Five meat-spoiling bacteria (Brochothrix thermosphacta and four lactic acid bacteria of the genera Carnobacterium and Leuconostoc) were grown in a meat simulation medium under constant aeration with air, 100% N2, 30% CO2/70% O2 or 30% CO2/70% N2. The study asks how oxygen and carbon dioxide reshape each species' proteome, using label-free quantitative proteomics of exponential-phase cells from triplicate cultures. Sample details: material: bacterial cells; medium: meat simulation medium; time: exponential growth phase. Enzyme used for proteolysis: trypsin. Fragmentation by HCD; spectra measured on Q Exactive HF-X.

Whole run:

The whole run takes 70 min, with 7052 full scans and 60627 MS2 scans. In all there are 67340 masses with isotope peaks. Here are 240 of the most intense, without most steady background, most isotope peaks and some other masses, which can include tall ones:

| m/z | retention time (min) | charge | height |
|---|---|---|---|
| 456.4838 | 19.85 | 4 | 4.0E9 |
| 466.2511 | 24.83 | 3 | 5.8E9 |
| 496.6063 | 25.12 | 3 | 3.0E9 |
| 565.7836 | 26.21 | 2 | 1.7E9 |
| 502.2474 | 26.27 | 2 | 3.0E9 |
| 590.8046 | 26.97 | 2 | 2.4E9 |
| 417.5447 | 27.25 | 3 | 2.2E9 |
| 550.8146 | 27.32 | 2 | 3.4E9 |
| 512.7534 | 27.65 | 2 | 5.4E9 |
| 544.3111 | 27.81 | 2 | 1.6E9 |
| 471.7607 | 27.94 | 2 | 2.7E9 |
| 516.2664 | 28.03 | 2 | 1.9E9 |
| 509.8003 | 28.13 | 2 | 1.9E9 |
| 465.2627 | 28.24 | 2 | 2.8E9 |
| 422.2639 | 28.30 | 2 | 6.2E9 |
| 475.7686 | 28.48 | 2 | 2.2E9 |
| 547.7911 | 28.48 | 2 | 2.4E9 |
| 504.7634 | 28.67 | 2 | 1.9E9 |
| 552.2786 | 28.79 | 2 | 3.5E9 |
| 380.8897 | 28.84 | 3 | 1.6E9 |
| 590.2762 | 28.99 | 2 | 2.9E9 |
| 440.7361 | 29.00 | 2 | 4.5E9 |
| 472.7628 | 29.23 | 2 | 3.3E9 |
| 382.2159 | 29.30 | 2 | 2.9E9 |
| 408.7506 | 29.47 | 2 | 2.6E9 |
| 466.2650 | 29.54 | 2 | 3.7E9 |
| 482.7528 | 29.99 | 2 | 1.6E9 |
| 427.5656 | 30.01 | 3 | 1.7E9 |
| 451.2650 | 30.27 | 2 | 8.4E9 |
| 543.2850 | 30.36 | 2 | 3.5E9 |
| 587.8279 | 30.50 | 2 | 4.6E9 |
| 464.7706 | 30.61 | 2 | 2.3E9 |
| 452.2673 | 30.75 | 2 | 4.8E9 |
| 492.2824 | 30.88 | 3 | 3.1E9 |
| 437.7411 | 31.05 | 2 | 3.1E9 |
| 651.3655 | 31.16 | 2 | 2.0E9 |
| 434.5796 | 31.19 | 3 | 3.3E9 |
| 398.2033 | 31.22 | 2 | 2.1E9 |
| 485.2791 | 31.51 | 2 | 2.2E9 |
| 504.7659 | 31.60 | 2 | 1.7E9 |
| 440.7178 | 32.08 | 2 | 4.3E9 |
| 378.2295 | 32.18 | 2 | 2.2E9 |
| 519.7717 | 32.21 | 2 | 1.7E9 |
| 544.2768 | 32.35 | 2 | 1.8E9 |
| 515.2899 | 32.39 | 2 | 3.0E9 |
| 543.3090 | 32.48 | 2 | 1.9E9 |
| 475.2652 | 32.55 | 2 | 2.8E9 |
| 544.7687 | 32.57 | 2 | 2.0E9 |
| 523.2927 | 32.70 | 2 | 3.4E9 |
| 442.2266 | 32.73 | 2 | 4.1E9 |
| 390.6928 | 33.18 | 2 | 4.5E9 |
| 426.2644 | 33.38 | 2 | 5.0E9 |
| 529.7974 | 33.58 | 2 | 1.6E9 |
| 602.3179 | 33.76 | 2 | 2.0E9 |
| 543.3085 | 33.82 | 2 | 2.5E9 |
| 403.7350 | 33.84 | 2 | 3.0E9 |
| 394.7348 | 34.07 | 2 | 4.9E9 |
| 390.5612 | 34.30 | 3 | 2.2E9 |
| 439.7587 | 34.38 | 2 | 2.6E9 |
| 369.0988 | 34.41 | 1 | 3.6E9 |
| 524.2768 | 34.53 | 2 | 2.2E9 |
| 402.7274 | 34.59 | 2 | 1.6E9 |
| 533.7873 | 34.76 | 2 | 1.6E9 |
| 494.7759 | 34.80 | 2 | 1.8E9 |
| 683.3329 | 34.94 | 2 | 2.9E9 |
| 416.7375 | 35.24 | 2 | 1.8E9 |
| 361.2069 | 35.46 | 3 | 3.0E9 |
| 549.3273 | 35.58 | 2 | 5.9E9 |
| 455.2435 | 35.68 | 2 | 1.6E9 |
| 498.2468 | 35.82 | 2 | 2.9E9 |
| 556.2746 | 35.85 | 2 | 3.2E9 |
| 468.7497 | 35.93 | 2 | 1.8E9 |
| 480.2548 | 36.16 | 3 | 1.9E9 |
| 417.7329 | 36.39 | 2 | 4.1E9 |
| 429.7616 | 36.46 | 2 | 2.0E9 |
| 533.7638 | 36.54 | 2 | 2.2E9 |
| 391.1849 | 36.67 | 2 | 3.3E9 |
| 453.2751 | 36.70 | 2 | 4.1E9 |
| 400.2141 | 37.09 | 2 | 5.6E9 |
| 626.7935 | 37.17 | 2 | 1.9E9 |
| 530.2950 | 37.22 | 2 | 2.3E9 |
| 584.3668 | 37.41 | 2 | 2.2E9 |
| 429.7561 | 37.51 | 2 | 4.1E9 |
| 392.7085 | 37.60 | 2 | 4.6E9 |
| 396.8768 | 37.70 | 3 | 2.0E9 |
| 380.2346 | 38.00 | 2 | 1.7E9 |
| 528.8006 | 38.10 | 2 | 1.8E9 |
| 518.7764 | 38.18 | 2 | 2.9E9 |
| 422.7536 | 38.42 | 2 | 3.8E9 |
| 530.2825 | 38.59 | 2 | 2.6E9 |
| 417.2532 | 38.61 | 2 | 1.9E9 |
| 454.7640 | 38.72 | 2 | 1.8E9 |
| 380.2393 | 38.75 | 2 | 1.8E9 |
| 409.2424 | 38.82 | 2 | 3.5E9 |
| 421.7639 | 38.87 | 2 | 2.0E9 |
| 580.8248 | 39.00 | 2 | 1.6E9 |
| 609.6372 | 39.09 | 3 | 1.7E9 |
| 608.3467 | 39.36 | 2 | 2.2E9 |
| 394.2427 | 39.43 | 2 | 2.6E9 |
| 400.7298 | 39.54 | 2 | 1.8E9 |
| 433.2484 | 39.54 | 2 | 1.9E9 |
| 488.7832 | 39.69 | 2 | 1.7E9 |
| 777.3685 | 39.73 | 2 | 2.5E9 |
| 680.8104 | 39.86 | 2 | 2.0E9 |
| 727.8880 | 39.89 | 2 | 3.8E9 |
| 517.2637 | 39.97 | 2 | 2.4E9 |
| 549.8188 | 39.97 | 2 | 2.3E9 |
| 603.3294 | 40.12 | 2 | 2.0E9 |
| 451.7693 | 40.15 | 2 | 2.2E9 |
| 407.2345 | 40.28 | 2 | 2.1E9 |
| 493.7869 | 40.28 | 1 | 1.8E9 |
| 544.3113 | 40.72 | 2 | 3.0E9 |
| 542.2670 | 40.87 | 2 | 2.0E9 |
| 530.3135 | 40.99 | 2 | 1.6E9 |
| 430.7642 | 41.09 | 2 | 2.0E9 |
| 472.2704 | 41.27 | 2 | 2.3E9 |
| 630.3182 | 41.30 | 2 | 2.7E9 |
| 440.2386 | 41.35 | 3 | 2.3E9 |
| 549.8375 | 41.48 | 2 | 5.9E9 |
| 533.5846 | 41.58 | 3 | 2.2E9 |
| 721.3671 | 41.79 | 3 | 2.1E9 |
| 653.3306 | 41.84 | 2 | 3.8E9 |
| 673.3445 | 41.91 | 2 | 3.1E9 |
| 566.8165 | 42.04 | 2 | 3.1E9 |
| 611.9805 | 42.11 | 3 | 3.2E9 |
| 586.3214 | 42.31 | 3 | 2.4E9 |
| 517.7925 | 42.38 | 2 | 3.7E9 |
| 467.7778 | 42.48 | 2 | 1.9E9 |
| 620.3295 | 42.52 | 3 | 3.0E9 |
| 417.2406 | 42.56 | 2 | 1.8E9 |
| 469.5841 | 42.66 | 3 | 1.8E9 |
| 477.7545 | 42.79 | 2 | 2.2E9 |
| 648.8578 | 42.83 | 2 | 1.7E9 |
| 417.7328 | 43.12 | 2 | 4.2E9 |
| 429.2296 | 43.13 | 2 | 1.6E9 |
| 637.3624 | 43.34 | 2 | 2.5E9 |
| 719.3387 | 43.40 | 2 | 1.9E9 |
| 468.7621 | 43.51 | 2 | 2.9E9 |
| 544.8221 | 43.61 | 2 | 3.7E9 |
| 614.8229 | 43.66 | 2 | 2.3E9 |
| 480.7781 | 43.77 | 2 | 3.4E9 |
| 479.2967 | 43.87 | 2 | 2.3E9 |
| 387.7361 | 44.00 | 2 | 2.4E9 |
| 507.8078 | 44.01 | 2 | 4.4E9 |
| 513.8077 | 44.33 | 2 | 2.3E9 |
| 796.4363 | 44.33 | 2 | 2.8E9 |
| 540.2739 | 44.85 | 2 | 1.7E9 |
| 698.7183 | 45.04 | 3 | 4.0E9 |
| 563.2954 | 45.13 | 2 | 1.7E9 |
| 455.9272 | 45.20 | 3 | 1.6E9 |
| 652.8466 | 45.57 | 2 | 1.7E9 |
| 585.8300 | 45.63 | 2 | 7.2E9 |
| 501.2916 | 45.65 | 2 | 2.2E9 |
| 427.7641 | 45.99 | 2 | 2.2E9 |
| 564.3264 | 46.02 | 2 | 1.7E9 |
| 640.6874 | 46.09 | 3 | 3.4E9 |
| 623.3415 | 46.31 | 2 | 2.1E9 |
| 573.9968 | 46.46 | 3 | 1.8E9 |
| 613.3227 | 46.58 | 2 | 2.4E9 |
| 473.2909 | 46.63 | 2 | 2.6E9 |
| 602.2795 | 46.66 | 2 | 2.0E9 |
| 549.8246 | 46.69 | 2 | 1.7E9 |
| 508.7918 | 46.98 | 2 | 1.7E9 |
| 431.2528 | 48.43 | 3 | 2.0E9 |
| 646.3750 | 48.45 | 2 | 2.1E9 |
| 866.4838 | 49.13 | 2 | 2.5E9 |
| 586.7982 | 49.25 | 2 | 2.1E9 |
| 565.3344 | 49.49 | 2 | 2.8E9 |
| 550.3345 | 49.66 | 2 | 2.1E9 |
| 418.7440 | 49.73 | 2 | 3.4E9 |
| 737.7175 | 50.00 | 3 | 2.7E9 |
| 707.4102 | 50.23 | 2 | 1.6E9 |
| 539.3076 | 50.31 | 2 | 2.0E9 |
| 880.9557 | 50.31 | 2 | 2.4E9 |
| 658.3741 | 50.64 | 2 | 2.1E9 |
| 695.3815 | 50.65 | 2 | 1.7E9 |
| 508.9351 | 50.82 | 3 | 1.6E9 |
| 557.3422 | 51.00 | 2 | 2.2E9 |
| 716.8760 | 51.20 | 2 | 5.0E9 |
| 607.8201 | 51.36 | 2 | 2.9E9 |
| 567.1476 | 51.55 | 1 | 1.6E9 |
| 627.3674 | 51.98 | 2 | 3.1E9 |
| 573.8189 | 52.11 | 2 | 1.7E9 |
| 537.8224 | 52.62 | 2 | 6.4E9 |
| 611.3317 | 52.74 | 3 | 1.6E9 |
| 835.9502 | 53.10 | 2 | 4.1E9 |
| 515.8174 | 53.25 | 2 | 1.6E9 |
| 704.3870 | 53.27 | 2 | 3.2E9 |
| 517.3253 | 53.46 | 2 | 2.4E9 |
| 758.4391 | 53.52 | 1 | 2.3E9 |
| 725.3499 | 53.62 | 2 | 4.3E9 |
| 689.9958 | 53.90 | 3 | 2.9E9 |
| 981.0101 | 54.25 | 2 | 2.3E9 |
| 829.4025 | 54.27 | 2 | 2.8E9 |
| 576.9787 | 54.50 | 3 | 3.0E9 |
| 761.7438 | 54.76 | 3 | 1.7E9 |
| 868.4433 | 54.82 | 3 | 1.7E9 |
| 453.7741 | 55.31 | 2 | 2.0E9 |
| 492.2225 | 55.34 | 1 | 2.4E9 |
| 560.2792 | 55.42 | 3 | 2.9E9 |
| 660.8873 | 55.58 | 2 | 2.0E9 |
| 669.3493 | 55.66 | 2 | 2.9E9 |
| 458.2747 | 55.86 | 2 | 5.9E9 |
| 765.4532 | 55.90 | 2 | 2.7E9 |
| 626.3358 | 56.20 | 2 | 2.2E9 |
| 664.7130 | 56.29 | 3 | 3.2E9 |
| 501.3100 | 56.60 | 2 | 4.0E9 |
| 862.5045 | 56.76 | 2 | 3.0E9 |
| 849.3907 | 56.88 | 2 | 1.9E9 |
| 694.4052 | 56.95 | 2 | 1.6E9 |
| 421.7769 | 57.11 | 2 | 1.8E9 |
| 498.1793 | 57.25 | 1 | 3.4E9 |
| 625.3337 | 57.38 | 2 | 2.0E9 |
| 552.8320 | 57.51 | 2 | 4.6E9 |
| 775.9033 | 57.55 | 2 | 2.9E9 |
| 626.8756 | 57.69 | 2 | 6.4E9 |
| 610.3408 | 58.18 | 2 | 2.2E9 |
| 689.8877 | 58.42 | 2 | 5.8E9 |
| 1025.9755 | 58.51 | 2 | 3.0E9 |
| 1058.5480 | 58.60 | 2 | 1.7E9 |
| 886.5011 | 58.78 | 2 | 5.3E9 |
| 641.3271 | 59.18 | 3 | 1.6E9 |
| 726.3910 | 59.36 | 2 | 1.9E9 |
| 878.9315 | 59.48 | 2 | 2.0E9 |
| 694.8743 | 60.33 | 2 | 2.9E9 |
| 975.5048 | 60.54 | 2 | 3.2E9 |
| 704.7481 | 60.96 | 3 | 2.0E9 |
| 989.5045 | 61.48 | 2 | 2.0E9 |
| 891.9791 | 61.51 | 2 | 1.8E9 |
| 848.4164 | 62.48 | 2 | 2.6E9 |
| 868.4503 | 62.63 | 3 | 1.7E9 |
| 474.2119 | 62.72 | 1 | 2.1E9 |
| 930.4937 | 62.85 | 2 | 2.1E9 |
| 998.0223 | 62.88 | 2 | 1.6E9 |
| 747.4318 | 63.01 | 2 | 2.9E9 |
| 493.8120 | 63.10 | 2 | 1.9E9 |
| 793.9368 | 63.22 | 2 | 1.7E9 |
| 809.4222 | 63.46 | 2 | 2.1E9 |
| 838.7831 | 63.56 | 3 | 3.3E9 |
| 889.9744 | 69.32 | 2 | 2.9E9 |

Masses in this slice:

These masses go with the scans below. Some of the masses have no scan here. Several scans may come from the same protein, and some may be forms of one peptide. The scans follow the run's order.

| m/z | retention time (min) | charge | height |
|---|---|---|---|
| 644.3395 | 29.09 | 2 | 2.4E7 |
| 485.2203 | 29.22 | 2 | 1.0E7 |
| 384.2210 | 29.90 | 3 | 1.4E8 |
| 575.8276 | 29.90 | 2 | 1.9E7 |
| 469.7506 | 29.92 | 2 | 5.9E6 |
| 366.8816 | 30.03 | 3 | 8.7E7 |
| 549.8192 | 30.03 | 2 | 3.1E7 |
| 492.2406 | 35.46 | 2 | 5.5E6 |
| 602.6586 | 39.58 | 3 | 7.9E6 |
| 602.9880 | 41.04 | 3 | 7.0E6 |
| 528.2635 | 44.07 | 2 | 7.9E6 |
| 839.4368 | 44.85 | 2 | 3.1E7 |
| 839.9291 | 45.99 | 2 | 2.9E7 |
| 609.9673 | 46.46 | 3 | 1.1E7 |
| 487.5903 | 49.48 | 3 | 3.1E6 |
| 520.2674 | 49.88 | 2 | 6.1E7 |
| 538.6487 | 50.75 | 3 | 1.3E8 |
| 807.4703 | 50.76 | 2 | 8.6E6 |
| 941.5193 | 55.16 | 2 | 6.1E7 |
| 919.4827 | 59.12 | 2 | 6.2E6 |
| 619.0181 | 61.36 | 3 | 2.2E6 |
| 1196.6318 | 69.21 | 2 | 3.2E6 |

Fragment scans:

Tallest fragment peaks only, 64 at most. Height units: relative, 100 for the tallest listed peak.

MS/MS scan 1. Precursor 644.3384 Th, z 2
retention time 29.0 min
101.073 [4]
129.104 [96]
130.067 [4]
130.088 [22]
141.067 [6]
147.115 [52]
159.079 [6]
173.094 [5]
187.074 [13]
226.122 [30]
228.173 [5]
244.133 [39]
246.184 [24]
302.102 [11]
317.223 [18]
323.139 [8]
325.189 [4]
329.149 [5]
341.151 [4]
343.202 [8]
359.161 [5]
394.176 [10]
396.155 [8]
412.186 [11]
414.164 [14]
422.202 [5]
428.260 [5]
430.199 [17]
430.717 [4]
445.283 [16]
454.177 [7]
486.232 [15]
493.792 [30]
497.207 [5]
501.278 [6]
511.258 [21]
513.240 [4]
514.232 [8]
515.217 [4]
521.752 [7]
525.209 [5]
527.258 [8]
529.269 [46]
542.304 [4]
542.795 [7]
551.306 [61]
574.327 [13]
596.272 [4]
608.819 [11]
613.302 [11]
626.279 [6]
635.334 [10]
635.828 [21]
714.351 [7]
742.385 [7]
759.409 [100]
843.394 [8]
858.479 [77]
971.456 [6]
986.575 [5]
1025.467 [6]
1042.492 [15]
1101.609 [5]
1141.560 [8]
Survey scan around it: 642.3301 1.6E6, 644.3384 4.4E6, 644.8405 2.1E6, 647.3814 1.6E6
Putative peptide: no peptide assigned

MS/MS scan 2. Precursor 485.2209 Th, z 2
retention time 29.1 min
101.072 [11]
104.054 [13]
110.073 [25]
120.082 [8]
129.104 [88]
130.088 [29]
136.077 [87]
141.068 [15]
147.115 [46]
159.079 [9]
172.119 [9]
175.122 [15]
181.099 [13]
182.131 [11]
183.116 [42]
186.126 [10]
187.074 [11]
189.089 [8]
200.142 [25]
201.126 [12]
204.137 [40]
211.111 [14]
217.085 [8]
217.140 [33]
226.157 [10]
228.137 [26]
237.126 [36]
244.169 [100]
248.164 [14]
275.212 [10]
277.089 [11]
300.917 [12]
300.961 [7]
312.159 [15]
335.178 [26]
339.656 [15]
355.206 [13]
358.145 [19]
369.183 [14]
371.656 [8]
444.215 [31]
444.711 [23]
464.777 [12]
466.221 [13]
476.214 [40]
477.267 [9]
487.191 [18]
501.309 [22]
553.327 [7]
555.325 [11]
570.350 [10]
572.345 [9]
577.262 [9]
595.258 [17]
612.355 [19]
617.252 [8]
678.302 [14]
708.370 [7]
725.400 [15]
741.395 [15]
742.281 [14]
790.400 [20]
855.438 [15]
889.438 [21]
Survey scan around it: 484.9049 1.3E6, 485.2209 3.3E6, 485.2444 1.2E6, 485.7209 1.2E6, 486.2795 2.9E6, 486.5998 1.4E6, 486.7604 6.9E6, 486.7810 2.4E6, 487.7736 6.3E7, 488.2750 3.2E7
Putative peptide: QVM[Oxidation]EMMGK
Reliability: 99%
Alternative assignments: none
Source protein: GMP synthase [glutamine-hydrolyzing] (guaA, A0AB35FZ54)
Peak labels: y1 (147.115), y2 (204.137), y3 (335.178), y4 (466.221), y6++ (371.656), b2 (228.137), y1-H2O (129.104), y1-NH3 (130.088), y2-H2O (186.126), y6-CH4SO (678.302), y6-CH4SO++ (339.656), b2-NH3 (211.111), b3-NH3 (358.145), b4-NH3 (487.191), b5-H2O (617.252), a1 (101.072), a2 (200.142), p-H2O++ (476.214), imm(M) (104.054)

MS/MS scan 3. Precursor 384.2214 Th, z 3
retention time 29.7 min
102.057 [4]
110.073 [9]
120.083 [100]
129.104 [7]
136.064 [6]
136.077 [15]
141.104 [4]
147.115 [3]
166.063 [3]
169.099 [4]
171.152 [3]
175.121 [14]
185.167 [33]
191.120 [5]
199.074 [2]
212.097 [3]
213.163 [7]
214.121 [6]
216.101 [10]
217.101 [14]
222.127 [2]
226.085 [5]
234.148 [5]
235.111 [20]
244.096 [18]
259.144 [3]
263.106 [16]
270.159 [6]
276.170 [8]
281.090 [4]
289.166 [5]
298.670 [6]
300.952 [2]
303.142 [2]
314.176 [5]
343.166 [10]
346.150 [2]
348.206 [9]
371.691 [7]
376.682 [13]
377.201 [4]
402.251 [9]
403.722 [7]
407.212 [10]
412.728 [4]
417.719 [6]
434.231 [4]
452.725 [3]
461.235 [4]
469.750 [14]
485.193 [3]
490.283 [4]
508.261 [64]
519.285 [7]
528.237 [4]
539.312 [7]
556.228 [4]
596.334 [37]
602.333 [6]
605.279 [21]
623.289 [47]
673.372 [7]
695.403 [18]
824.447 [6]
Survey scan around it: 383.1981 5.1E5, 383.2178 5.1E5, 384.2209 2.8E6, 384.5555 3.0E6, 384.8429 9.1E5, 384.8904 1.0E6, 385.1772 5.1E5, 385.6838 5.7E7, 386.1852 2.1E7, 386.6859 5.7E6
Putative peptide: IVNEVGHINR
Reliability: 99%
Alternative assignments: none
Source protein: GMP synthase [glutamine-hydrolyzing] (guaA, A0AB35FZ54)
Peak labels: y1 (175.121), y2 (289.166), y3 (402.251), y4 (539.312), y4++ (270.159), y5 (596.334), y5++ (298.670), y6 (695.403), y6++ (348.206), y7 (824.447), y7++ (412.728), y8++ (469.750), y9++ (519.285), b2 (213.163), y7-H2O++ (403.722), y8-NH3++ (461.235), a2 (185.167), int(VNE) (343.166), imm(E) (102.057), imm(H) (110.073)

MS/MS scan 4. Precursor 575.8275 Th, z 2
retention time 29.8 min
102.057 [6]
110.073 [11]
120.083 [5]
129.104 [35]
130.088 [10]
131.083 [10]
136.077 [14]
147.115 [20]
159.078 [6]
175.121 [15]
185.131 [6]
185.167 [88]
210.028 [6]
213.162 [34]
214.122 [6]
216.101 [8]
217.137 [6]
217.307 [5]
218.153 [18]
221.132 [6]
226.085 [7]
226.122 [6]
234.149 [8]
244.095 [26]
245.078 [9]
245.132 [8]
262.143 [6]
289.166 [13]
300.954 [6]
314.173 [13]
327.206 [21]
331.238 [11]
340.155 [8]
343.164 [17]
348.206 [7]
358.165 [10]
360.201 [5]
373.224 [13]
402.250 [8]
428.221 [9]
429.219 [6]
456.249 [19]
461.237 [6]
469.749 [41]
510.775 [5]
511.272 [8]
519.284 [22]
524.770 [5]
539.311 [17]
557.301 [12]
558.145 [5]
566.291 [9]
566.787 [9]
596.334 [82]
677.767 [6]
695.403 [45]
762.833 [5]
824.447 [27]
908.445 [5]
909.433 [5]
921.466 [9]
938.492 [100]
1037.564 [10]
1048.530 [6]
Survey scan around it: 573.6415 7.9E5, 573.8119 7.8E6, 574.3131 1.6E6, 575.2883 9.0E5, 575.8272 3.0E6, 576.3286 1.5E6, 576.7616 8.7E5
Same neutral mass as scan 3, in a different charge state and at about the same time. Shared peaks include that scan's y3, y4, y5, y6, y6++, y7, y8++ and y9++.
Putative peptide: IVNEVGHINR
Reliability: 99%
Alternative assignments: none
Source protein: GMP synthase [glutamine-hydrolyzing] (guaA, A0AB35FZ54)
Peak labels: y1 (175.121), y2 (289.166), y3 (402.250), y4 (539.311), y5 (596.334), y6 (695.403), y6++ (348.206), y7 (824.447), y8 (938.492), y8++ (469.749), y9 (1037.564), y9++ (519.284), b2 (213.162), b3 (327.206), b4 (456.249), y8-NH3 (921.466), y8-NH3++ (461.237), y9-NH3++ (510.775), a2 (185.167), int(VN) (214.122), int(NE-CO) (216.101), int(NE-H2O) (226.085), int(NE) (244.095), int(VNE) (343.164), imm(E) (102.057), imm(H) (110.073)

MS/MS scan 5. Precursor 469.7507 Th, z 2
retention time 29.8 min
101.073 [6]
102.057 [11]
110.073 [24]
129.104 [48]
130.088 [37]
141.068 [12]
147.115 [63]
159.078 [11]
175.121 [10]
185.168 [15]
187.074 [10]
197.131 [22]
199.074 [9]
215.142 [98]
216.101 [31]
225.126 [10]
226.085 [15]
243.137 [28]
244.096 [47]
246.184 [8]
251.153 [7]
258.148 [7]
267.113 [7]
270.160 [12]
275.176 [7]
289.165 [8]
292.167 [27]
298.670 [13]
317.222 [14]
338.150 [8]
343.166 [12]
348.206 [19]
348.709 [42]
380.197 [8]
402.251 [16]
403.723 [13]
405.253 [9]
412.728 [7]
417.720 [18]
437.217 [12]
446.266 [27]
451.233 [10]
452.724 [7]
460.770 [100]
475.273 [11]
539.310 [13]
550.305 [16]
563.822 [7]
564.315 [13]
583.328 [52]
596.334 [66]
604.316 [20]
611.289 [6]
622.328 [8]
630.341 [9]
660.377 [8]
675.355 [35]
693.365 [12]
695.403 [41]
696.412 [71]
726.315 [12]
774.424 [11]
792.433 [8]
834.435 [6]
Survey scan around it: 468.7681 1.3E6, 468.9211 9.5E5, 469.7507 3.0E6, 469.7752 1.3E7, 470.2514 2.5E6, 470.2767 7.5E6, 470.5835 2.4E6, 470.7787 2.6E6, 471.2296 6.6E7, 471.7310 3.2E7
Compared with scan 4, the neutral mass is about 212.15 Da lighter. Shared peaks include scan 4's y1, y2, y3, y4, y5, y6 and y6++. Moved by the same mass: that scan's b4 to 244.096 (b2 here).
Putative peptide: NEVGHINR
Reliability: 99%
Alternative assignments: none
Source protein: GMP synthase [glutamine-hydrolyzing] (guaA, A0AB35FZ54)
Peak labels: y1 (175.121), y2 (289.165), y3 (402.251), y4 (539.310), y4++ (270.160), y5 (596.334), y5++ (298.670), y6 (695.403), y6++ (348.206), y7++ (412.728), b2 (244.096), b3 (343.166), y7-H2O++ (403.723), b2-H2O (226.085), a2 (216.101), imm(E) (102.057), imm(H) (110.073)

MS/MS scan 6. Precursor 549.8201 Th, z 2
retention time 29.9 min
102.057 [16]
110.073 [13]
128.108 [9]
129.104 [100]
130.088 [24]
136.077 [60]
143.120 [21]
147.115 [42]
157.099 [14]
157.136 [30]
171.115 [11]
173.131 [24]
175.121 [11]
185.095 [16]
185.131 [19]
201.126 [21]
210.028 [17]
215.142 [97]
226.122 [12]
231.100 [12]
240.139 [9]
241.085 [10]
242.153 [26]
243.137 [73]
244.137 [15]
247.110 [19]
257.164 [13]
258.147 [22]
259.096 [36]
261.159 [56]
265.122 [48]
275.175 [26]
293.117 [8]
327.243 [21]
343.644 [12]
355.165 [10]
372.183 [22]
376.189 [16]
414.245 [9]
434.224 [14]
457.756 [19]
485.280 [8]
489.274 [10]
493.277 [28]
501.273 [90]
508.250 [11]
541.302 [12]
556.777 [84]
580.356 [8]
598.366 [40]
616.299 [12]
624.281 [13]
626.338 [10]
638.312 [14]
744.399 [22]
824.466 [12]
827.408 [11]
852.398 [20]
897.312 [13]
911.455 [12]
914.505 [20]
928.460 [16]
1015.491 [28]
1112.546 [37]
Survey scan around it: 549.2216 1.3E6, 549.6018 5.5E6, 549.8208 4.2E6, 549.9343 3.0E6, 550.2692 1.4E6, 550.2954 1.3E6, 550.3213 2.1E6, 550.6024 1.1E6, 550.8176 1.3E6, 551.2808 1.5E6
Putative peptide: LAGIKDPEQK
Reliability: 99%
Alternative assignments: none
Source protein: GMP synthase [glutamine-hydrolyzing] (guaA, A0AB35FZ54)
Peak labels: y1 (147.115), y2 (275.175), y4 (501.273), y5 (616.299), y6 (744.399), y8 (914.505), y8++ (457.756), y9++ (493.277), b2 (185.131), b3 (242.153), b6 (598.366), b8 (824.466), y1-H2O (129.104), y1-NH3 (130.088), y2-H2O (257.164), y2-NH3 (258.147), b6-H2O (580.356), a2 (157.136), p-NH3++ (541.302), int(PEQ) (355.165), imm(E) (102.057)
Likely co-fragmented peptide: IEEYPSTSNHIDNK/3 at m/z 549.60, with b2 (243.137), y2 (261.159), b3 (372.183), y3 (376.189), y4 (489.274), y5 (626.338), y7 (827.408), y8 (928.460), y9 (1015.491), y10 (1112.546)

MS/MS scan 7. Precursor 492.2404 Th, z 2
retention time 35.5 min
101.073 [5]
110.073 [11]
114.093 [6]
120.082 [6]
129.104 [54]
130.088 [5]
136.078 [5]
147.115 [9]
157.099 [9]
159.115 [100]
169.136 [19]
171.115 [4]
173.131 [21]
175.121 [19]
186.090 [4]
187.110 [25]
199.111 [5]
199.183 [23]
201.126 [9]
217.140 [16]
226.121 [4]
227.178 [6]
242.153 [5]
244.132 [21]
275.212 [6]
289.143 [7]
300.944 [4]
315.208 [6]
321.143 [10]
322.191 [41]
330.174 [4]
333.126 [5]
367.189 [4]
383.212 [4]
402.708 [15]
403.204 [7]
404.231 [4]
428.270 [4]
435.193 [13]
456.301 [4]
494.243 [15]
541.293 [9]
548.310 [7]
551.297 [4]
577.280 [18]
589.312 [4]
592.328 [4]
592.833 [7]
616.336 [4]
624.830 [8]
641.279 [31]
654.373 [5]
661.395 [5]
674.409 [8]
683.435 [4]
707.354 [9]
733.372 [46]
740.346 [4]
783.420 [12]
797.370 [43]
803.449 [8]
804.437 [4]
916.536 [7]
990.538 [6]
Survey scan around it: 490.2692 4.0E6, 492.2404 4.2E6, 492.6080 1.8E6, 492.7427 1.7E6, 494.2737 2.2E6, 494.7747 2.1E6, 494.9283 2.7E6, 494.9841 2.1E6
Putative peptide: SVGVM[Oxidation]GDFR
Reliability: 99%
Alternative assignments: none
Source protein: GMP synthase [glutamine-hydrolyzing] (guaA, A0AB35FZ54)
Peak labels: y1 (175.121), y2 (322.191), y4 (494.243), y5 (641.279), y5++ (321.143), y6 (740.346), y7 (797.370), b2 (187.110), b3 (244.132), y5-CH4SO (577.280), y5-CH4SO++ (289.143), y7-CH4SO (733.372), b3-H2O (226.121), a2 (159.115), int(VGVM[Oxidation]) (403.204), imm(F) (120.082)

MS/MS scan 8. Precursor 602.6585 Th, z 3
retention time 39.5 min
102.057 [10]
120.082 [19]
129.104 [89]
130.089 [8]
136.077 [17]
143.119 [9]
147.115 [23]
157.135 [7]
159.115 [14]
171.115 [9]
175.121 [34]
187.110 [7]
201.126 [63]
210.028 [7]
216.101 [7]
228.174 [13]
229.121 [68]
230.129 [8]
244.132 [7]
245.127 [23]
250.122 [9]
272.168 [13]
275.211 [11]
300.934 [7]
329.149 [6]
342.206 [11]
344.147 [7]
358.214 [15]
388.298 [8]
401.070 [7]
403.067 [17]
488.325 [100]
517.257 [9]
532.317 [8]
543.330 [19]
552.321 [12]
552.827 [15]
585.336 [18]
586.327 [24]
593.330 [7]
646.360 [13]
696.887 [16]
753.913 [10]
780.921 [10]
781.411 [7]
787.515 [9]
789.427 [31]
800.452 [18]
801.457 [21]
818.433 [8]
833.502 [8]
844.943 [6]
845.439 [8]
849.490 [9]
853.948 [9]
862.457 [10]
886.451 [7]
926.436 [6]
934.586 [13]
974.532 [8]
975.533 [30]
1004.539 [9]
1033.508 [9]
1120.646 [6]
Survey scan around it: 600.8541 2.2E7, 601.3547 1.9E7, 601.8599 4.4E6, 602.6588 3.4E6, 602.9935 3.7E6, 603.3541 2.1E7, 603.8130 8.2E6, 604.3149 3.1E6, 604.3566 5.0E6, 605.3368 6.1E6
Putative peptide: VEANTGNGEFGQTILKK
Reliability: 99%
Alternative assignments: none
Source protein: GMP synthase [glutamine-hydrolyzing] (guaA, A0AB35FZ54)
Peak labels: y1 (147.115), y2 (275.211), y3 (388.298), y7 (787.515), y8 (934.586), y9++ (532.317), y10 (1120.646), y12++ (646.360), y13++ (696.887), y14++ (753.913), y15++ (789.427), y16++ (853.948), b2 (229.121), y1-H2O (129.104), y1-NH3 (130.089), y10-NH3++ (552.321), y15-NH3++ (780.921), y16-H2O++ (844.943), y16-NH3++ (845.439), a2 (201.126), a3 (272.168), imm(E) (102.057), imm(F) (120.082), y10-NH3++ isotope (552.827)

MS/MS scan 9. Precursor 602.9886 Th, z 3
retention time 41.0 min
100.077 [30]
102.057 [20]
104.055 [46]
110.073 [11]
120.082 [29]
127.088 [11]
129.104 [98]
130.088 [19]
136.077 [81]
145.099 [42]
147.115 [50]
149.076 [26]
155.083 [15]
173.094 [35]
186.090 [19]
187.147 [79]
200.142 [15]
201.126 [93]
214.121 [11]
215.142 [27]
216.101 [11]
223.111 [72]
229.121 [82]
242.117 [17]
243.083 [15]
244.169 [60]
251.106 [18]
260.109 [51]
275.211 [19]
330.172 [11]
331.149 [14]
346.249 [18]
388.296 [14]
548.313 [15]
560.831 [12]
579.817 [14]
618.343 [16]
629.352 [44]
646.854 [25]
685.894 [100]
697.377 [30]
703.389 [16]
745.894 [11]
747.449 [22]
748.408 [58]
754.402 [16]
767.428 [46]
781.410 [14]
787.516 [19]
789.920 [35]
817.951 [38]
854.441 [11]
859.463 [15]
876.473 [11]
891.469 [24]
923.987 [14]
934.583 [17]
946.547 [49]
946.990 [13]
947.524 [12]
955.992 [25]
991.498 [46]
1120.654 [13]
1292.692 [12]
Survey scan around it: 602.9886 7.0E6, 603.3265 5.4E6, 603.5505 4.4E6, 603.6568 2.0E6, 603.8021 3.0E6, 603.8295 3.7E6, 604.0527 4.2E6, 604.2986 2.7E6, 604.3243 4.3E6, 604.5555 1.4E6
Compared with scan 8, this peptide measures about 0.99 Da heavier. Recurring here: that scan's b2, y1, y2, y3, y7, y8 and y10. Moved by the same mass, divided by the ion's charge: scan 8's y12++ to 646.854, y13++ to 697.377, y14++ to 754.402, y15++ to 789.920, y16++ to 854.441.
Putative peptide: VEANTGN[Deamidated]GEFGQTILKK
Reliability: 99%
Alternative assignments: none
Source protein: GMP synthase [glutamine-hydrolyzing] (guaA, A0AB35FZ54)
Peak labels: y1 (147.115), y2 (275.211), y3 (388.296), y7 (787.516), y8 (934.583), y10 (1120.654), y10++ (560.831), y11++ (618.343), y12 (1292.692), y12++ (646.854), y13++ (697.377), y14++ (754.402), y15++ (789.920), y16++ (854.441), b2 (229.121), y1-H2O (129.104), y1-NH3 (130.088), y14-NH3++ (745.894), y15-NH3++ (781.410), a2 (201.126), imm(E) (102.057), imm(F) (120.082)

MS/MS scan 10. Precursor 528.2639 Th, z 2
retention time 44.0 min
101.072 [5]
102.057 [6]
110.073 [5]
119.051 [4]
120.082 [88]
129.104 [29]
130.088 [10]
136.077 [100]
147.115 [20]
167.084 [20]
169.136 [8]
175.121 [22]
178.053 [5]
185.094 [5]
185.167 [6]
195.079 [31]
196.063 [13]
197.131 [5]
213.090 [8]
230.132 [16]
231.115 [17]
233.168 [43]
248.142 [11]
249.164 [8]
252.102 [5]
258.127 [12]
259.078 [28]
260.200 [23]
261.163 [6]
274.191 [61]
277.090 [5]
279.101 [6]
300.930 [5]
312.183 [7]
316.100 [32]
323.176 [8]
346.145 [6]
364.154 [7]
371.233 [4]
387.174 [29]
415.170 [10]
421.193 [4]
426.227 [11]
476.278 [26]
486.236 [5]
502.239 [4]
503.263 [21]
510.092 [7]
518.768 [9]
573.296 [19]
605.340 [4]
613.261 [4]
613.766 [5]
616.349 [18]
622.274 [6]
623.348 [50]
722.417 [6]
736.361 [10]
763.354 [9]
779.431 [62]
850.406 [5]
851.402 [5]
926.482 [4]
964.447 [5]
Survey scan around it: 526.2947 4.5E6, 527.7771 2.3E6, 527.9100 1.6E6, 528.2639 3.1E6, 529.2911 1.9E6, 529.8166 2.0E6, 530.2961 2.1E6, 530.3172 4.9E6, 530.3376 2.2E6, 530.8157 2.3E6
Putative peptide: EM[Oxidation]GVFSELK
Reliability: 99%
Alternative assignments: none
Source protein: GMP synthase [glutamine-hydrolyzing] (guaA, A0AB35FZ54)
Peak labels: y1 (147.115), y2 (260.200), y4 (476.278), y5 (623.348), y6 (722.417), y8 (926.482), b2 (277.090), y1-H2O (129.104), y1-NH3 (130.088), y3-H2O (371.233), y4-NH3++ (230.132), y5-H2O (605.340), b2-CH4SO (213.090), b2-H2O (259.078), b3-H2O (316.100), b4-H2O (415.170), a1 (102.057), int(FSE-H2O) (346.145), int(FSE) (364.154), imm(F) (120.082)

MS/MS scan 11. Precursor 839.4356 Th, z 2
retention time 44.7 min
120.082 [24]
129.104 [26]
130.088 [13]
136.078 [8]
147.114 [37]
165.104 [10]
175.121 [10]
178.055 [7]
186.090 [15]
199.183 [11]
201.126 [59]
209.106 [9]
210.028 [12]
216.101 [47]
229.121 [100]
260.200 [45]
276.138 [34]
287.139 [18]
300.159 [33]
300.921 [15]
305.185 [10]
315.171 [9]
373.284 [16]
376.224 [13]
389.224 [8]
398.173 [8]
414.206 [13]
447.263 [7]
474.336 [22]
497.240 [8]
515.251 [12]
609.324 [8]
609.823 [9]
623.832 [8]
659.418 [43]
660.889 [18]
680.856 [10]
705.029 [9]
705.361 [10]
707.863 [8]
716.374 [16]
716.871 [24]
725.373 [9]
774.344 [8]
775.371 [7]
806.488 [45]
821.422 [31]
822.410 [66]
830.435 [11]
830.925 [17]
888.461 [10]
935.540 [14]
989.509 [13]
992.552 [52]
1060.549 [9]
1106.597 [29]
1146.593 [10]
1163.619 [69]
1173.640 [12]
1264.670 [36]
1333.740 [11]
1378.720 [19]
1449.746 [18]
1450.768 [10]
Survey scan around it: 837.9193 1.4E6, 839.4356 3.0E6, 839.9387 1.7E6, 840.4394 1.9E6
Against scan 8, the neutral mass is about 128.10 Da lighter. Shared peaks include scan 8's b2 and y1. Shifted by that mass, divided by the ion's charge: scan 8's y3 to 260.200 (y2 here), y7 to 659.418 (y6 here), y8 to 806.488 (y7 here), y10 to 992.552 (y9 here), y15++ to 725.373 (y14++ here).
Putative peptide: VEANTGNGEFGQTILK
Reliability: 99%
Alternative assignments: none
Source protein: GMP synthase [glutamine-hydrolyzing] (guaA, A0AB35FZ54)
Peak labels: y1 (147.114), y2 (260.200), y3 (373.284), y4 (474.336), y6 (659.418), y7 (806.488), y8 (935.540), y9 (992.552), y10 (1106.597), y11 (1163.619), y12 (1264.670), y13 (1378.720), y14 (1449.746), y14++ (725.373), b2 (229.121), b3 (300.159), b4 (414.206), b5 (515.251), y1-H2O (129.104), y1-NH3 (130.088), y11-NH3 (1146.593), y12-H2O++ (623.832), y13-H2O++ (680.856), y14-H2O++ (716.374), y14-NH3++ (716.871), b5-H2O (497.240), a2 (201.126), p-H2O++ (830.435), p-NH3++ (830.925), int(AN) (186.090), int(NT) (216.101), int(ANT) (287.139), imm(F) (120.082)

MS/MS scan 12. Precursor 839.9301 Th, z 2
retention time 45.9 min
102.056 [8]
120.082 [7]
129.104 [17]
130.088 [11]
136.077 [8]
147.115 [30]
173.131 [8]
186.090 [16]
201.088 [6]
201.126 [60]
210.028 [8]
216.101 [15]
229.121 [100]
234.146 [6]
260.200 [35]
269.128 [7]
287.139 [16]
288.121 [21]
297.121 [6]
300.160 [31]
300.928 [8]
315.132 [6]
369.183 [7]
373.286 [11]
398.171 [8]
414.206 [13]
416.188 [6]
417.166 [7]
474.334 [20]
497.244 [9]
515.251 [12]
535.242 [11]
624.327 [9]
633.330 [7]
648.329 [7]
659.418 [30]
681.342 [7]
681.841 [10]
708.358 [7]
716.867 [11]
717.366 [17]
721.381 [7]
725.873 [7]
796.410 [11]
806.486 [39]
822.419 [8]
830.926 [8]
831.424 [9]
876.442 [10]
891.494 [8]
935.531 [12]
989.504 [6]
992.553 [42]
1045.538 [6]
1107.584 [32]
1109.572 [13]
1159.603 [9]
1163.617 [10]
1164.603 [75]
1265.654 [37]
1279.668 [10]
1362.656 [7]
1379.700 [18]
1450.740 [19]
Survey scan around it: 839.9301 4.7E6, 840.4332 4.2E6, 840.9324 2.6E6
Relative to scan 11, this peptide measures about 0.99 Da heavier. The peaks in common include that scan's y1, y2, y3, y4, y6, y7, y8 and y9. Moved by the same mass: scan 11's y10 to 1107.584, y11 to 1164.603, y12 to 1265.654, y13 to 1379.700, y14 to 1450.740.
Putative peptide: VEANTGN[Deamidated]GEFGQTILK
Reliability: 99%
Alternative assignments: none
Source protein: GMP synthase [glutamine-hydrolyzing] (guaA, A0AB35FZ54)
Peak labels: y1 (147.115), y2 (260.200), y3 (373.286), y4 (474.334), y6 (659.418), y7 (806.486), y8 (935.531), y9 (992.553), y10 (1107.584), y11 (1164.603), y12 (1265.654), y12++ (633.330), y13 (1379.700), y14 (1450.740), y14++ (725.873), b2 (229.121), b3 (300.160), b4 (414.206), b5 (515.251), y1-H2O (129.104), y1-NH3 (130.088), y12-H2O++ (624.327), y13-H2O++ (681.342), y13-NH3++ (681.841), y14-H2O++ (716.867), b5-H2O (497.244), a2 (201.126), p-H2O++ (830.926), int(AN) (186.090), int(EA) (201.088), int(NT) (216.101), int(ANT-H2O) (269.128), int(ANT) (287.139), int(EAN-H2O) (297.121), int(EAN) (315.132), imm(E) (102.056), imm(F) (120.082), y14-H2O++ isotope (717.366), p-H2O++ isotope (831.424)

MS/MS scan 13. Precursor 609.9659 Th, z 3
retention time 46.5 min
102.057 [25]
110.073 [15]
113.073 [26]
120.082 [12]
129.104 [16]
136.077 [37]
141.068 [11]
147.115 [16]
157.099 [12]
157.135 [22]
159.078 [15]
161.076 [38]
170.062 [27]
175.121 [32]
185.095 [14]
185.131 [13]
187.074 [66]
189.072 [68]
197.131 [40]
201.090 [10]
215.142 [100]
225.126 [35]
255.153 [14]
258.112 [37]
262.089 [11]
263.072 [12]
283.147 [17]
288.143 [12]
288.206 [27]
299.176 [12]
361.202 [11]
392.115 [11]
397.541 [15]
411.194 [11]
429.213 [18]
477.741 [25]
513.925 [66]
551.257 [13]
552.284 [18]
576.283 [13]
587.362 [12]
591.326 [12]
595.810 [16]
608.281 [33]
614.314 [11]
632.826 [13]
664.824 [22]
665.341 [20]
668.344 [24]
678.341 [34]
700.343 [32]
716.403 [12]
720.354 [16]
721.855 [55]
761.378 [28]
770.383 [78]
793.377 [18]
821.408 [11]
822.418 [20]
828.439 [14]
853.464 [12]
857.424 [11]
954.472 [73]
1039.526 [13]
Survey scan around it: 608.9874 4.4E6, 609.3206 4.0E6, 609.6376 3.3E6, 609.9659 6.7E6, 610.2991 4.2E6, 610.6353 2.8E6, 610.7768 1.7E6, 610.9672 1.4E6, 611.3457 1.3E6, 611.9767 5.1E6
Putative peptide: ELGEALNM[Oxidation]PHEMVWR
Reliability: 99%
Alternative assignments: none
Source protein: GMP synthase [glutamine-hydrolyzing] (guaA, A0AB35FZ54)
Peak labels: y1 (175.121), y2 (361.202), y5 (720.354), y6 (857.424), y6++ (429.213), y7 (954.472), y7++ (477.741), y8++ (551.257), y9++ (608.281), y10++ (664.824), y11++ (700.343), y13++ (793.377), y9-CH4SO++ (576.283), y10-CH4SO++ (632.826), y11-CH4SO++ (668.344), y13-CH4SO++ (761.378), b2-H2O (225.126), b4-H2O (411.194), a1 (102.057), a2 (215.142), int(GEA) (258.112), int(ALN) (299.176), imm(H) (110.073)
Likely co-fragmented peptide: GMVPSGASTGEHEAVELR/3 at m/z 609.63, with b2 (189.072), b3 (288.143), y2 (288.206), y5 (587.362), y6 (716.403), y7 (853.464), y9 (1039.526)

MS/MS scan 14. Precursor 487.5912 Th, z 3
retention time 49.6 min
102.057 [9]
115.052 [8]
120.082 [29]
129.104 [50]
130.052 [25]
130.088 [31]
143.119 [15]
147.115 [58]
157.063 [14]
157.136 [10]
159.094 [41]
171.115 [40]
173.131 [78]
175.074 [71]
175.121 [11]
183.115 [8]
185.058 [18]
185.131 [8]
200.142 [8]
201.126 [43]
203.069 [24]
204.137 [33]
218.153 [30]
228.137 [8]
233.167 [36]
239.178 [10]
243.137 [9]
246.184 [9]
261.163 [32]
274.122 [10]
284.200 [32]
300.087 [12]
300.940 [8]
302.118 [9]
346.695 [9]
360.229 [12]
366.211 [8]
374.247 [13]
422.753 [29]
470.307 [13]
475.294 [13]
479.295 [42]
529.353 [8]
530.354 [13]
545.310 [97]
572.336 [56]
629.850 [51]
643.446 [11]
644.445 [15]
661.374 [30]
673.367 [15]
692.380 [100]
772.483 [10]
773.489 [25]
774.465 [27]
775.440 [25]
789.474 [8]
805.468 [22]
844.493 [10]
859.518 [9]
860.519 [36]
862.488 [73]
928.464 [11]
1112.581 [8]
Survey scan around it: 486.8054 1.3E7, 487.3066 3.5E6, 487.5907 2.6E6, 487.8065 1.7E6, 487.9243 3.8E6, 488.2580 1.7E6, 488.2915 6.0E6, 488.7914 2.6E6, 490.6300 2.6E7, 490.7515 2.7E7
Putative peptide: DSDWILRDEIAK
Reliability: 99%
Alternative assignments: none
Source protein: GMP synthase [glutamine-hydrolyzing] (guaA, A0AB35FZ54)
Peak labels: y1 (147.115), y2 (218.153), y6++ (366.211), y7 (844.493), y7++ (422.753), y8++ (479.295), y9++ (572.336), y10++ (629.850), y11++ (673.367), b2 (203.069), y1-H2O (129.104), y1-NH3 (130.088), y2-H2O (200.142), y2-NH3 (201.126), b2-H2O (185.058), b3-H2O (300.087), a2 (175.074), imm(E) (102.057), imm(W) (159.094)

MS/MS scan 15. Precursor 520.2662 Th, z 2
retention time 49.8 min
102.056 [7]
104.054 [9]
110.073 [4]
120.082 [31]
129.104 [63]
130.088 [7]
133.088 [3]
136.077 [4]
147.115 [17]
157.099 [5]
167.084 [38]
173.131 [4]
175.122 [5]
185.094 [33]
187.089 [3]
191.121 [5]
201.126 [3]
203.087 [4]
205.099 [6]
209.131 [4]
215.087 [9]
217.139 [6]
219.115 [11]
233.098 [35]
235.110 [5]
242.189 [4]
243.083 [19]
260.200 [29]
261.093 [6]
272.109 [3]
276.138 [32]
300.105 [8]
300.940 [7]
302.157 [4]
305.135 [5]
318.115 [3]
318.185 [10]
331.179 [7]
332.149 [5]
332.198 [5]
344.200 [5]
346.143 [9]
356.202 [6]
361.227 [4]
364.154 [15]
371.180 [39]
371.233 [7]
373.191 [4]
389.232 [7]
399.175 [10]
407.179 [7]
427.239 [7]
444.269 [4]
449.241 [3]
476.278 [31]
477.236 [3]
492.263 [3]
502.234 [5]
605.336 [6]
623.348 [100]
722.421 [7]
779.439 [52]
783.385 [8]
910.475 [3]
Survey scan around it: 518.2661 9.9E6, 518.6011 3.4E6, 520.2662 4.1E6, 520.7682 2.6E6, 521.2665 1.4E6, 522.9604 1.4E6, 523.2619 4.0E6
Against scan 10, this peptide measures about 16.00 Da lighter. The peaks in common include scan 10's y1, y2, y4, y5 and y6. Shifted by that mass: that scan's b2 to 261.093, y8 to 910.475.
Putative peptide: EMGVFSELK
Reliability: 99%
Alternative assignments: none
Source protein: GMP synthase [glutamine-hydrolyzing] (guaA, A0AB35FZ54)
Peak labels: y1 (147.115), y2 (260.200), y4 (476.278), y5 (623.348), y6 (722.421), y7 (779.439), y8 (910.475), b2 (261.093), b3 (318.115), y1-H2O (129.104), y1-NH3 (130.088), y2-H2O (242.189), y3-H2O (371.233), y5-H2O (605.336), b2-H2O (243.083), b3-H2O (300.105), b4-H2O (399.175), a1 (102.056), a2 (233.098), int(GV) (157.099), int(FS) (235.110), int(FSE-H2O) (346.143), int(FSE) (364.154), imm(M) (104.054), imm(F) (120.082)

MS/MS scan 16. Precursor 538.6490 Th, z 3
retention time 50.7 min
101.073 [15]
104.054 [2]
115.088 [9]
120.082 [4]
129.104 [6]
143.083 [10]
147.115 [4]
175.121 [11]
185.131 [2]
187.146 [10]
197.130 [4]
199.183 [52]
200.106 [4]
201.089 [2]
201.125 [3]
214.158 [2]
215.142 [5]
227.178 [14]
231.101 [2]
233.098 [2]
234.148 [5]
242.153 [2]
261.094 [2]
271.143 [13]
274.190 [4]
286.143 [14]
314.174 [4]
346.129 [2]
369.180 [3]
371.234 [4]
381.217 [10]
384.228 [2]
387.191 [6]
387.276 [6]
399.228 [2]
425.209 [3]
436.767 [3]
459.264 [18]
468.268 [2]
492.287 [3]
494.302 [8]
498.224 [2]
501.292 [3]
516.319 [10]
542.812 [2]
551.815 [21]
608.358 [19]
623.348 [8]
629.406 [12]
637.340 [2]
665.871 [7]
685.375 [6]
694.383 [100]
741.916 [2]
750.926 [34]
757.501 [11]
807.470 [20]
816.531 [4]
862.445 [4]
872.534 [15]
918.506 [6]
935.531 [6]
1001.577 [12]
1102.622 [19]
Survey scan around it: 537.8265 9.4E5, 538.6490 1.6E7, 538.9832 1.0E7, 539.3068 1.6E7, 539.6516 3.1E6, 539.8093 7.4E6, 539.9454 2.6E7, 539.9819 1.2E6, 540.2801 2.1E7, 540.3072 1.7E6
Putative peptide: ILGDITEDKLEIVR
Reliability: 99%
Alternative assignments: none
Source protein: GMP synthase [glutamine-hydrolyzing] (guaA, A0AB35FZ54)
Peak labels: y1 (175.121), y2 (274.190), y3 (387.276), y4 (516.319), y5 (629.406), y6 (757.501), y7 (872.534), y7++ (436.767), y8 (1001.577), y8++ (501.292), y9 (1102.622), y9++ (551.815), y10++ (608.358), y11++ (665.871), y12++ (694.383), y13++ (750.926), b2 (227.178), b4 (399.228), y8-H2O++ (492.287), y9-H2O++ (542.812), y12-H2O++ (685.375), y13-H2O++ (741.916), b4-H2O (381.217), b5-H2O (494.302), a2 (199.183), a4 (371.234), int(IT-CO) (187.146), int(IT-H2O) (197.130), int(IT) (215.142), int(TE) (231.101), int(LGD) (286.143), int(TED) (346.129), int(GDIT) (387.191)
Likely co-fragmented peptide: AAQLAEIFSK/2 at m/z 539.31, with b2 (143.083), y1 (147.115), y2 (234.148), b3 (271.143), b4 (384.228), y5 (623.348), y7 (807.470), y8 (935.531)

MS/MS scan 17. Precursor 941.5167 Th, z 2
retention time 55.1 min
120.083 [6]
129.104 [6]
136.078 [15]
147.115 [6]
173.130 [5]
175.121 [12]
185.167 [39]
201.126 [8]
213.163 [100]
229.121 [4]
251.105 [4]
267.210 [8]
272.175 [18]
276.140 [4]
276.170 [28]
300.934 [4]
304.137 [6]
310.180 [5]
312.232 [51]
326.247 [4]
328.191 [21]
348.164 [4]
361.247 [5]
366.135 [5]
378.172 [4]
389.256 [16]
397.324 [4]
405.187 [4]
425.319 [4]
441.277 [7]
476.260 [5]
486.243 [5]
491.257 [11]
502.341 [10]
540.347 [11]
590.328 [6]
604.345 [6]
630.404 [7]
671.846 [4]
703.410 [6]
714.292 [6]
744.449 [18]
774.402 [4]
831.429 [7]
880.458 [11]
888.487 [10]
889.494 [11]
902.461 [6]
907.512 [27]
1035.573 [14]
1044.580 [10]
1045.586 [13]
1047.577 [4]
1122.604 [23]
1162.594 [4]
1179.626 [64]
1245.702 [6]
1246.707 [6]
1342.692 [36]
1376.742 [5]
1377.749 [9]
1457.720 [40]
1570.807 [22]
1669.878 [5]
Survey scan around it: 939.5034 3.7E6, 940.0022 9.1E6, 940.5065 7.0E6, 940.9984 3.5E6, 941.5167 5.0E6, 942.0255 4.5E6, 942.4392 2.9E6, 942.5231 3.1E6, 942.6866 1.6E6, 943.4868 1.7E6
Putative peptide: VLVLDYGSQYNQLITR
Reliability: 99%
Alternative assignments: none
Source protein: GMP synthase [glutamine-hydrolyzing] (guaA, A0AB35FZ54)
Peak labels: y1 (175.121), y2 (276.170), y3 (389.256), y4 (502.341), y5 (630.404), y6 (744.449), y7 (907.512), y8 (1035.573), y9 (1122.604), y10 (1179.626), y11 (1342.692), y11++ (671.846), y12 (1457.720), y13 (1570.807), y14 (1669.878), b2 (213.163), b3 (312.232), b4 (425.319), b5 (540.347), b6 (703.410), y7-H2O (889.494), y10-NH3 (1162.594), a2 (185.167), a4 (397.324), int(LD) (229.121), int(LVL) (326.247), int(VLD) (328.191), int(LVLD) (441.277), int(VLDY) (491.257), imm(Y) (136.078)
Likely co-fragmented peptide: SIM[Oxidation]GVMSLGVGQGADVTIK/2 at m/z 940.00, with y1 (147.115), b2 (201.126), b3 (348.164), y3 (361.247), b4 (405.187), y9 (888.487), y11 (1044.580)

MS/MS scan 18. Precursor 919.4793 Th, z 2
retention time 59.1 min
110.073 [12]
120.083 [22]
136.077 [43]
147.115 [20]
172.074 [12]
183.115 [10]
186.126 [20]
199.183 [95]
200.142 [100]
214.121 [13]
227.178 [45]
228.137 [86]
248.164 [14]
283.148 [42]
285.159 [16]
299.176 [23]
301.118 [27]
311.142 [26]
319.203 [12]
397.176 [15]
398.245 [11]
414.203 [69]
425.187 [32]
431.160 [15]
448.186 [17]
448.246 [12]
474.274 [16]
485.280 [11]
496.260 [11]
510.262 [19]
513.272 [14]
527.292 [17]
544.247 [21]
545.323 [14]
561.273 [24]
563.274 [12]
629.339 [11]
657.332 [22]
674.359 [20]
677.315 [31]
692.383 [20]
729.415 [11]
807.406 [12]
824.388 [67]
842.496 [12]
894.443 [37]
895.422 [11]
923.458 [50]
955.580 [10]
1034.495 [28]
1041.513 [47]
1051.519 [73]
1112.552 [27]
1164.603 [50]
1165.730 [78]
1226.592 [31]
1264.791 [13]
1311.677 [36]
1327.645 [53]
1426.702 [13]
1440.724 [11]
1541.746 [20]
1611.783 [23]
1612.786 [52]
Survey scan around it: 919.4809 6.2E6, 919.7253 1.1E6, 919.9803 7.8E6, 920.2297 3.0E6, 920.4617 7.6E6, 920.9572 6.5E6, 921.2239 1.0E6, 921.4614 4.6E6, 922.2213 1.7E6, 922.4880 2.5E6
Putative peptide: IIGNEFIQVFNDEATK
Reliability: 99%
Alternative assignments: none
Source protein: GMP synthase [glutamine-hydrolyzing] (guaA, A0AB35FZ54)
Peak labels: y1 (147.115), y2 (248.164), y3 (319.203), y4 (448.246), y5 (563.274), y6 (677.315), y7 (824.388), y8 (923.458), y9 (1051.519), y10 (1164.603), y11 (1311.677), y12 (1440.724), y14 (1611.783), b2 (227.178), b4 (398.245), b5 (527.292), b6 (674.359), y9-NH3 (1034.495), b5-NH3 (510.262), b6-NH3 (657.332), a2 (199.183), int(IGN) (285.159), int(GNE) (301.118), int(GNEF) (448.186), imm(F) (120.083)
Likely co-fragmented peptide: NIADVTNAFSDFANNVK/2 at m/z 920.46, with b2 (228.137), b3 (299.176), b4 (414.203), y4 (474.274), b5 (513.272), y6 (692.383), y7 (807.406), y8 (894.443), y9 (1041.513), y10 (1112.552), y11 (1226.592), y12 (1327.645), y14 (1541.746), y15 (1612.786)

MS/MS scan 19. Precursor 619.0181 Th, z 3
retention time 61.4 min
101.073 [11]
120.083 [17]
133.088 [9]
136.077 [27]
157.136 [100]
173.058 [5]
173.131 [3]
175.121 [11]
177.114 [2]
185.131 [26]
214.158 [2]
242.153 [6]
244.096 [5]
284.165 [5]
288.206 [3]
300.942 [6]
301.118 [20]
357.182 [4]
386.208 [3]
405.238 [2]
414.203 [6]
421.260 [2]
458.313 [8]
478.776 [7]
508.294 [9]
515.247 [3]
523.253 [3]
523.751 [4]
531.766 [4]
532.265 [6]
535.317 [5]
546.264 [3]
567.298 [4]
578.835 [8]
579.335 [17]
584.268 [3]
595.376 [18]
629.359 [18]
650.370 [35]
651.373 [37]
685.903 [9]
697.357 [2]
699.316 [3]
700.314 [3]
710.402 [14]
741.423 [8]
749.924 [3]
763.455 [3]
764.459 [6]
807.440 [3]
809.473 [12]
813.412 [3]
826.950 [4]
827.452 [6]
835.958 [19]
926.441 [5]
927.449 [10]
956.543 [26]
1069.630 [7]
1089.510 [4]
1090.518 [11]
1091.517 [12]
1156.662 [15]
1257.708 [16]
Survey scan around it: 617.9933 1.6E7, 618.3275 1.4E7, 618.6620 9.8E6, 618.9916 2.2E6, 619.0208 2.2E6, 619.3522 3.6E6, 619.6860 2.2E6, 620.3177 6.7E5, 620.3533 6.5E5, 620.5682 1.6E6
Putative peptide: AIGDQLTSIFVDHGLLR
Reliability: 99%
Alternative assignments: none
Source protein: GMP synthase [glutamine-hydrolyzing] (guaA, A0AB35FZ54)
Peak labels: y1 (175.121), y2 (288.206), y4 (458.313), y5 (595.376), y6 (710.402), y7 (809.473), y7++ (405.238), y8 (956.543), y8++ (478.776), y9 (1069.630), y9++ (535.317), y10 (1156.662), y10++ (578.835), y11 (1257.708), y11++ (629.359), y12++ (685.903), y14++ (807.440), y15++ (835.958), b2 (185.131), b3 (242.153), b4 (357.182), y13-NH3++ (741.423), y15-H2O++ (826.950), y15-NH3++ (827.452), a2 (157.136), a3 (214.158), int(GD) (173.058), int(DQ) (244.096), int(GDQ) (301.118), int(IGDQ) (414.203), imm(Q) (101.073), imm(F) (120.083)
Likely co-fragmented peptide: FGLDHEINYIAASFVR/3 at m/z 617.99, with y3 (421.260), y4 (508.294), y5 (579.335), y6 (650.370), b6 (699.316), y7 (763.455), b9 (1089.510)

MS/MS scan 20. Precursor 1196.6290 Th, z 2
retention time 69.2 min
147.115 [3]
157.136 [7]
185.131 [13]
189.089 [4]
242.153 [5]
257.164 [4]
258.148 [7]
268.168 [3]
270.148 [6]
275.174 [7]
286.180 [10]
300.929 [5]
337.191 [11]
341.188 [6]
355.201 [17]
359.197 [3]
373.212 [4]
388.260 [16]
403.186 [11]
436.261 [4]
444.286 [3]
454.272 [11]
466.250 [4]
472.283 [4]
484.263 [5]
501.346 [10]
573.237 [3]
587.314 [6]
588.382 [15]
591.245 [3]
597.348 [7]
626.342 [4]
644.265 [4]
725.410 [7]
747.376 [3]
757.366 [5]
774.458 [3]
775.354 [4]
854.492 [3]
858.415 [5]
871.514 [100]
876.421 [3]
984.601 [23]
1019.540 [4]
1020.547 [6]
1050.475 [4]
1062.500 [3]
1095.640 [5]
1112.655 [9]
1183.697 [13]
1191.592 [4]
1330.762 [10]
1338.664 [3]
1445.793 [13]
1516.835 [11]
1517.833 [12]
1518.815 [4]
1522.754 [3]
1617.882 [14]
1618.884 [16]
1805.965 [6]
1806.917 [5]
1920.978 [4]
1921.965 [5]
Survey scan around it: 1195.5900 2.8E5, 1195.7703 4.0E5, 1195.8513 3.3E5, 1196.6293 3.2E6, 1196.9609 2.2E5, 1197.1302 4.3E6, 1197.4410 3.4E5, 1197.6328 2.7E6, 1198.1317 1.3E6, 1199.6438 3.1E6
Putative peptide: AITSVDGMTADFAQLPWSLLQK
Reliability: 99%
Alternative assignments: none
Source protein: GMP synthase [glutamine-hydrolyzing] (guaA, A0AB35FZ54)
Peak labels: y1 (147.115), y2 (275.174), y3 (388.260), y4 (501.346), y5 (588.382), y6 (774.458), y7 (871.514), y8 (984.601), y9 (1112.655), y10 (1183.697), y11 (1330.762), y12 (1445.793), y13 (1516.835), y14 (1617.882), y16 (1805.965), y17 (1920.978), b2 (185.131), b3 (286.180), b4 (373.212), b5 (472.283), b6 (587.314), b9 (876.421), b11 (1062.500), y2-H2O (257.164), y2-NH3 (258.148), y7-NH3 (854.492), y9-NH3 (1095.640), b3-H2O (268.168), b4-H2O (355.201), b5-H2O (454.272), b8-H2O (757.366), b9-H2O (858.415), a2 (157.136), a5 (444.286), int(TS) (189.089), int(QL) (242.153), int(TSVD) (403.186), int(LPWS) (484.263), int(PWSLL) (597.348), int(PWSLLQ) (725.410), y13 isotope (1517.833), y14 isotope (1618.884)

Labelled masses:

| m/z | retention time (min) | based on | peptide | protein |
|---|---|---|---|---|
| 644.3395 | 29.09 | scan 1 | no label | - |
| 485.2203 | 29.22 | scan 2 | QVM[Oxidation]EMMGK | guaA |
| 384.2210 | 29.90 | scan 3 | IVNEVGHINR | guaA |
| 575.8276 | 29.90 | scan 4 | IVNEVGHINR | guaA |
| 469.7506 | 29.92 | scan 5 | NEVGHINR | guaA |
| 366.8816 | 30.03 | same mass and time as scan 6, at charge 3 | LAGIKDPEQK | guaA |
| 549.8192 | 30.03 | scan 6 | LAGIKDPEQK | guaA |
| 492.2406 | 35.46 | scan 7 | SVGVM[Oxidation]GDFR | guaA |
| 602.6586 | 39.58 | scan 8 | VEANTGNGEFGQTILKK | guaA |
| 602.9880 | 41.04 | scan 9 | VEANTGN[Deamidated]GEFGQTILKK | guaA |
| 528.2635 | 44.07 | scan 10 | EM[Oxidation]GVFSELK | guaA |
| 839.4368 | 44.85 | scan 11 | VEANTGNGEFGQTILK | guaA |
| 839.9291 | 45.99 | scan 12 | VEANTGN[Deamidated]GEFGQTILK | guaA |
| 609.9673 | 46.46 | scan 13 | ELGEALNM[Oxidation]PHEMVWR | guaA |
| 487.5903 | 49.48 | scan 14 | DSDWILRDEIAK | guaA |
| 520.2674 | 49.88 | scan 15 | EMGVFSELK | guaA |
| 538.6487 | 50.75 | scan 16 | ILGDITEDKLEIVR | guaA |
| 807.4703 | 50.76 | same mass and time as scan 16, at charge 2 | ILGDITEDKLEIVR | guaA |
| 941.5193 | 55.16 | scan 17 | VLVLDYGSQYNQLITR | guaA |
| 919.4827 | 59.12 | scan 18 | IIGNEFIQVFNDEATK | guaA |
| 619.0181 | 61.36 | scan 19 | AIGDQLTSIFVDHGLLR | guaA |
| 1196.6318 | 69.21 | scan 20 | AITSVDGMTADFAQLPWSLLQK | guaA |

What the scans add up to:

- Scans 2, 3, 4, 5, 6, 7, 8, 9, 10, 11, 12, 13, 14, 15, 16, 17, 18, 19 and 20: 15 peptides of GMP synthase [glutamine-hydrolyzing] (guaA, A0AB35FZ54). These scans cover residues 10-25, 29-37, 100-116, 244-260, 266-273, 292-301, 304-319, 377-391, 403-428, 447-455, 465-486 and 491-500 of its 516 residues.